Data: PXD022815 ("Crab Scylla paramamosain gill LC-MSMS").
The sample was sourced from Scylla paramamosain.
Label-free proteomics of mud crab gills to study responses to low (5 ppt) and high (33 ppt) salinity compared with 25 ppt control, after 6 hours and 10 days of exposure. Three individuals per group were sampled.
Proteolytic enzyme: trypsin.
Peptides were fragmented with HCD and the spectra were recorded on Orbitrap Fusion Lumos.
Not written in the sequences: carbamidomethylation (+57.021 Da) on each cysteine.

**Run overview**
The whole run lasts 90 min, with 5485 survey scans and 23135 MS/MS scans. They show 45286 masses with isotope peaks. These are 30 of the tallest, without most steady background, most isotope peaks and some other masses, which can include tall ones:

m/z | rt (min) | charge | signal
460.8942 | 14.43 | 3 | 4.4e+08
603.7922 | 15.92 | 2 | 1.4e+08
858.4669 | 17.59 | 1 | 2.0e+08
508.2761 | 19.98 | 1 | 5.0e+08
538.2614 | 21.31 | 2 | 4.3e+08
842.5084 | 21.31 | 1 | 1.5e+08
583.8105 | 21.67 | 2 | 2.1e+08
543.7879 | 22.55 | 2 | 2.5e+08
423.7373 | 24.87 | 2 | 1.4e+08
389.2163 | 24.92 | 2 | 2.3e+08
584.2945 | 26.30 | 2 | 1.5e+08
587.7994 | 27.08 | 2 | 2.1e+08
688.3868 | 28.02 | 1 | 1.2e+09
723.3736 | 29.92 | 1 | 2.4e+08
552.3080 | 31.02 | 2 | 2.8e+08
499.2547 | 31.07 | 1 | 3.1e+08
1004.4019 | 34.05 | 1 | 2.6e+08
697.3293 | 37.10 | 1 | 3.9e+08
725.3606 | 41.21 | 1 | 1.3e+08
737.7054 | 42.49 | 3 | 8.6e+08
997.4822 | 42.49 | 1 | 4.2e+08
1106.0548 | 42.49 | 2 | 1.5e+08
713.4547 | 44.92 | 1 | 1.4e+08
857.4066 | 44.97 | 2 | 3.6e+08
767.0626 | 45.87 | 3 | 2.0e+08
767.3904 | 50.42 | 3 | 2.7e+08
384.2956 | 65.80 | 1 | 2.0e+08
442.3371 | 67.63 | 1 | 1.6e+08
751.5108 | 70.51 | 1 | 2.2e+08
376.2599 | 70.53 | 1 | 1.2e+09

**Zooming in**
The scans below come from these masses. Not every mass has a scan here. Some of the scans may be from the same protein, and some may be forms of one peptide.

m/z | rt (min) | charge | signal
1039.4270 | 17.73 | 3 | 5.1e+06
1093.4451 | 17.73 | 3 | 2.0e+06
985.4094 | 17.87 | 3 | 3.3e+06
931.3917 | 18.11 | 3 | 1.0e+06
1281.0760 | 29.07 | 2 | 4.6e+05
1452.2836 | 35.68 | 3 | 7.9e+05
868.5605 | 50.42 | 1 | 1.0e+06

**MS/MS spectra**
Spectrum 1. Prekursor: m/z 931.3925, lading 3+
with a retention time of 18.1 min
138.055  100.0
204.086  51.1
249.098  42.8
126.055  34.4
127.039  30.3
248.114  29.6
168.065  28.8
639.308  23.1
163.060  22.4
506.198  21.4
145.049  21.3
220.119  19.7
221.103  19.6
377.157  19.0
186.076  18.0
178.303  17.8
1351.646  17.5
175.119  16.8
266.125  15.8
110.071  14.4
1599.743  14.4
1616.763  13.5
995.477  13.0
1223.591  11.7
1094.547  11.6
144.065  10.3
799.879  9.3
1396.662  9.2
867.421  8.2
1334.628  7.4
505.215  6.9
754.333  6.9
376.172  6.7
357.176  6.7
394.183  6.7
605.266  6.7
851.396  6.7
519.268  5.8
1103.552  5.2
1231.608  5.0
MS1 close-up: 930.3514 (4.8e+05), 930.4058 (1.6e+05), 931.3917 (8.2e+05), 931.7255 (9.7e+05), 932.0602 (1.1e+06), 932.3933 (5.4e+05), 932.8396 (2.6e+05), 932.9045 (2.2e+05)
Ranking: unidentified

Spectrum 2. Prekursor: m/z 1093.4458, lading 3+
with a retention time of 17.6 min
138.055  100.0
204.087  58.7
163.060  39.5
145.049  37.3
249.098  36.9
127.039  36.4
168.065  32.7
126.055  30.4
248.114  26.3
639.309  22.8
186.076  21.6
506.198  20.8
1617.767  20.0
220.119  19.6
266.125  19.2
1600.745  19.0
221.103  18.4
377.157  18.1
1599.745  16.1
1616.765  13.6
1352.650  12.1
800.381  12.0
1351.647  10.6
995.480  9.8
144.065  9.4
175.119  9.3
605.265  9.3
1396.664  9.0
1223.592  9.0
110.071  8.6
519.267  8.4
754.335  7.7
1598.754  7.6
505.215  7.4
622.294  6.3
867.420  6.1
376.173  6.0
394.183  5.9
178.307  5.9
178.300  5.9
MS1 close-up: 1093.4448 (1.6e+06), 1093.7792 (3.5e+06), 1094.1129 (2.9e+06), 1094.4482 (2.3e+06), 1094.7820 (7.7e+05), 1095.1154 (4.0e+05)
Ranking: no reliable match

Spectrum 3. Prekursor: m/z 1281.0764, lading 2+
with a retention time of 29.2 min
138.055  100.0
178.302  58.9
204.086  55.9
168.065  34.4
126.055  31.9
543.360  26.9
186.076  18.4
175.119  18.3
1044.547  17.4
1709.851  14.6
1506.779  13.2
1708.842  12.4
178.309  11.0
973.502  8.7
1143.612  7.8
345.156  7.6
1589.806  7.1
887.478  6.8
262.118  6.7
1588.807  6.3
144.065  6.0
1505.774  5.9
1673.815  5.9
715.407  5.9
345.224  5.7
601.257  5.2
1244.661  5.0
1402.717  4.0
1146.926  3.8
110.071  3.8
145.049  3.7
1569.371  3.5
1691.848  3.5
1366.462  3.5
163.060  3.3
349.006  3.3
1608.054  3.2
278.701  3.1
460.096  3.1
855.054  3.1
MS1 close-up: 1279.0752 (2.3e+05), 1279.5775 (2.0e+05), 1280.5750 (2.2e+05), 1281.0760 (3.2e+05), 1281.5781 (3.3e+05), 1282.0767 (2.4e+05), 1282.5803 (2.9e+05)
Ranking: {"N(HexNAc2Hex4)FTVASGNGDVVAVR selected as M+1": 0.90}
Ion assignments: 138.055 = HexNAc fragment | 144.065 = HexNAc fragment | 168.065 = HexNAc-2H2O | 175.119 = y1+ | 186.076 = HexNAc-H2O | 204.086 = HexNAc | 262.118 = b2+ | 345.156 = b3-H2O+ | 345.224 = y3+ | 543.360 = y5+ | 715.407 = y7+ | 973.502 = y10+ | 1044.547 = y11+ | 1143.612 = y12+ | 1244.661 = y13+ | 1505.774 = Y0+ | 1506.779 = Y0+ M+1 | 1708.842 = Y1+ | 1709.851 = Y1+ M+1

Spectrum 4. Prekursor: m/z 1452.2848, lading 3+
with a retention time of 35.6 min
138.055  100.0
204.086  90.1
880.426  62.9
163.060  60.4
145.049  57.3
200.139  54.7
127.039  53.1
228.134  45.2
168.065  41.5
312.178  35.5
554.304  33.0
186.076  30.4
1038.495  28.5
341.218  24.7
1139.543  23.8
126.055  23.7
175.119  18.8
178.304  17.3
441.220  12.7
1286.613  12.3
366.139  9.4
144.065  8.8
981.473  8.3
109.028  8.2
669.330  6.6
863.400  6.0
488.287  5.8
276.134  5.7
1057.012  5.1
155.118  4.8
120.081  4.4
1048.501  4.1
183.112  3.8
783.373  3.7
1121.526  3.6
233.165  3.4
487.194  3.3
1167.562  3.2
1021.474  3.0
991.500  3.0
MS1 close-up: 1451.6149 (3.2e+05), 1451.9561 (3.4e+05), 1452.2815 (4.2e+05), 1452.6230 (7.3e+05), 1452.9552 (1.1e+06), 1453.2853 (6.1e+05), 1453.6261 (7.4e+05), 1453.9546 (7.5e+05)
Ranking: unidentified

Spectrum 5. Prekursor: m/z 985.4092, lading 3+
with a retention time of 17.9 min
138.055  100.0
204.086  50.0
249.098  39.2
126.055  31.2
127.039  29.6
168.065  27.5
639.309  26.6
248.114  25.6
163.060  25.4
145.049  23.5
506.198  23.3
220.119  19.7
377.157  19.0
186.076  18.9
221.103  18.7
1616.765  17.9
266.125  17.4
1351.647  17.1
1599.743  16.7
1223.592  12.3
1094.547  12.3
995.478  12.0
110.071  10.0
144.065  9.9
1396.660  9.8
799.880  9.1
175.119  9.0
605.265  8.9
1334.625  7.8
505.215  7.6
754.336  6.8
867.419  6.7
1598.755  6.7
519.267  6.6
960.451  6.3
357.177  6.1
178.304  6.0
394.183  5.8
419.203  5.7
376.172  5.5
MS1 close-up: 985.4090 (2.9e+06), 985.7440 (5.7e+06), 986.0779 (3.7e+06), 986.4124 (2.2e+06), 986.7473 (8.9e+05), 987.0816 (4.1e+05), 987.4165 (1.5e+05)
Ranking: unassigned

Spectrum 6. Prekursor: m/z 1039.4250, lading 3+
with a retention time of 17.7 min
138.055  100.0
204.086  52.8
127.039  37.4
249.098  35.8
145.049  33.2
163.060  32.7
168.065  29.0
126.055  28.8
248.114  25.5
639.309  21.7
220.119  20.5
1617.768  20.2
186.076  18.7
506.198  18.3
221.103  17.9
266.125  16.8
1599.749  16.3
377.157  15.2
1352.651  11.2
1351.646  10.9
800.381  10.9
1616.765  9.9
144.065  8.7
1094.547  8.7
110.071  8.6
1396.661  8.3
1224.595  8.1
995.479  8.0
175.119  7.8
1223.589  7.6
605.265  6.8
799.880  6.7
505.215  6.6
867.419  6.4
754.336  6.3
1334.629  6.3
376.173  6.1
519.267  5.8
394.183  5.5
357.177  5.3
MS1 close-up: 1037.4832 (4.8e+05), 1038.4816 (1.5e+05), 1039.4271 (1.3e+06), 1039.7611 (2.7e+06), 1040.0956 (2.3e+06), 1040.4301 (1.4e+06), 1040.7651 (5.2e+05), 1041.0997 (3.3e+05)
Ranking: not identified

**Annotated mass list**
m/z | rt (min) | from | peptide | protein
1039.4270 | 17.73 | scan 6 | unknown | -
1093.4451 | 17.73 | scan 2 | unknown | -
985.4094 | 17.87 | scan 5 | unknown | -
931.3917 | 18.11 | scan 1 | unknown | -
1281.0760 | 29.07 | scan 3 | N(HexNAc2Hex4)FTVASGNGDVVAVR selected as M+1 | Peptidase S1 domain-containing protein (A0AAW0TF66)
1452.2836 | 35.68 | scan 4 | unknown | -
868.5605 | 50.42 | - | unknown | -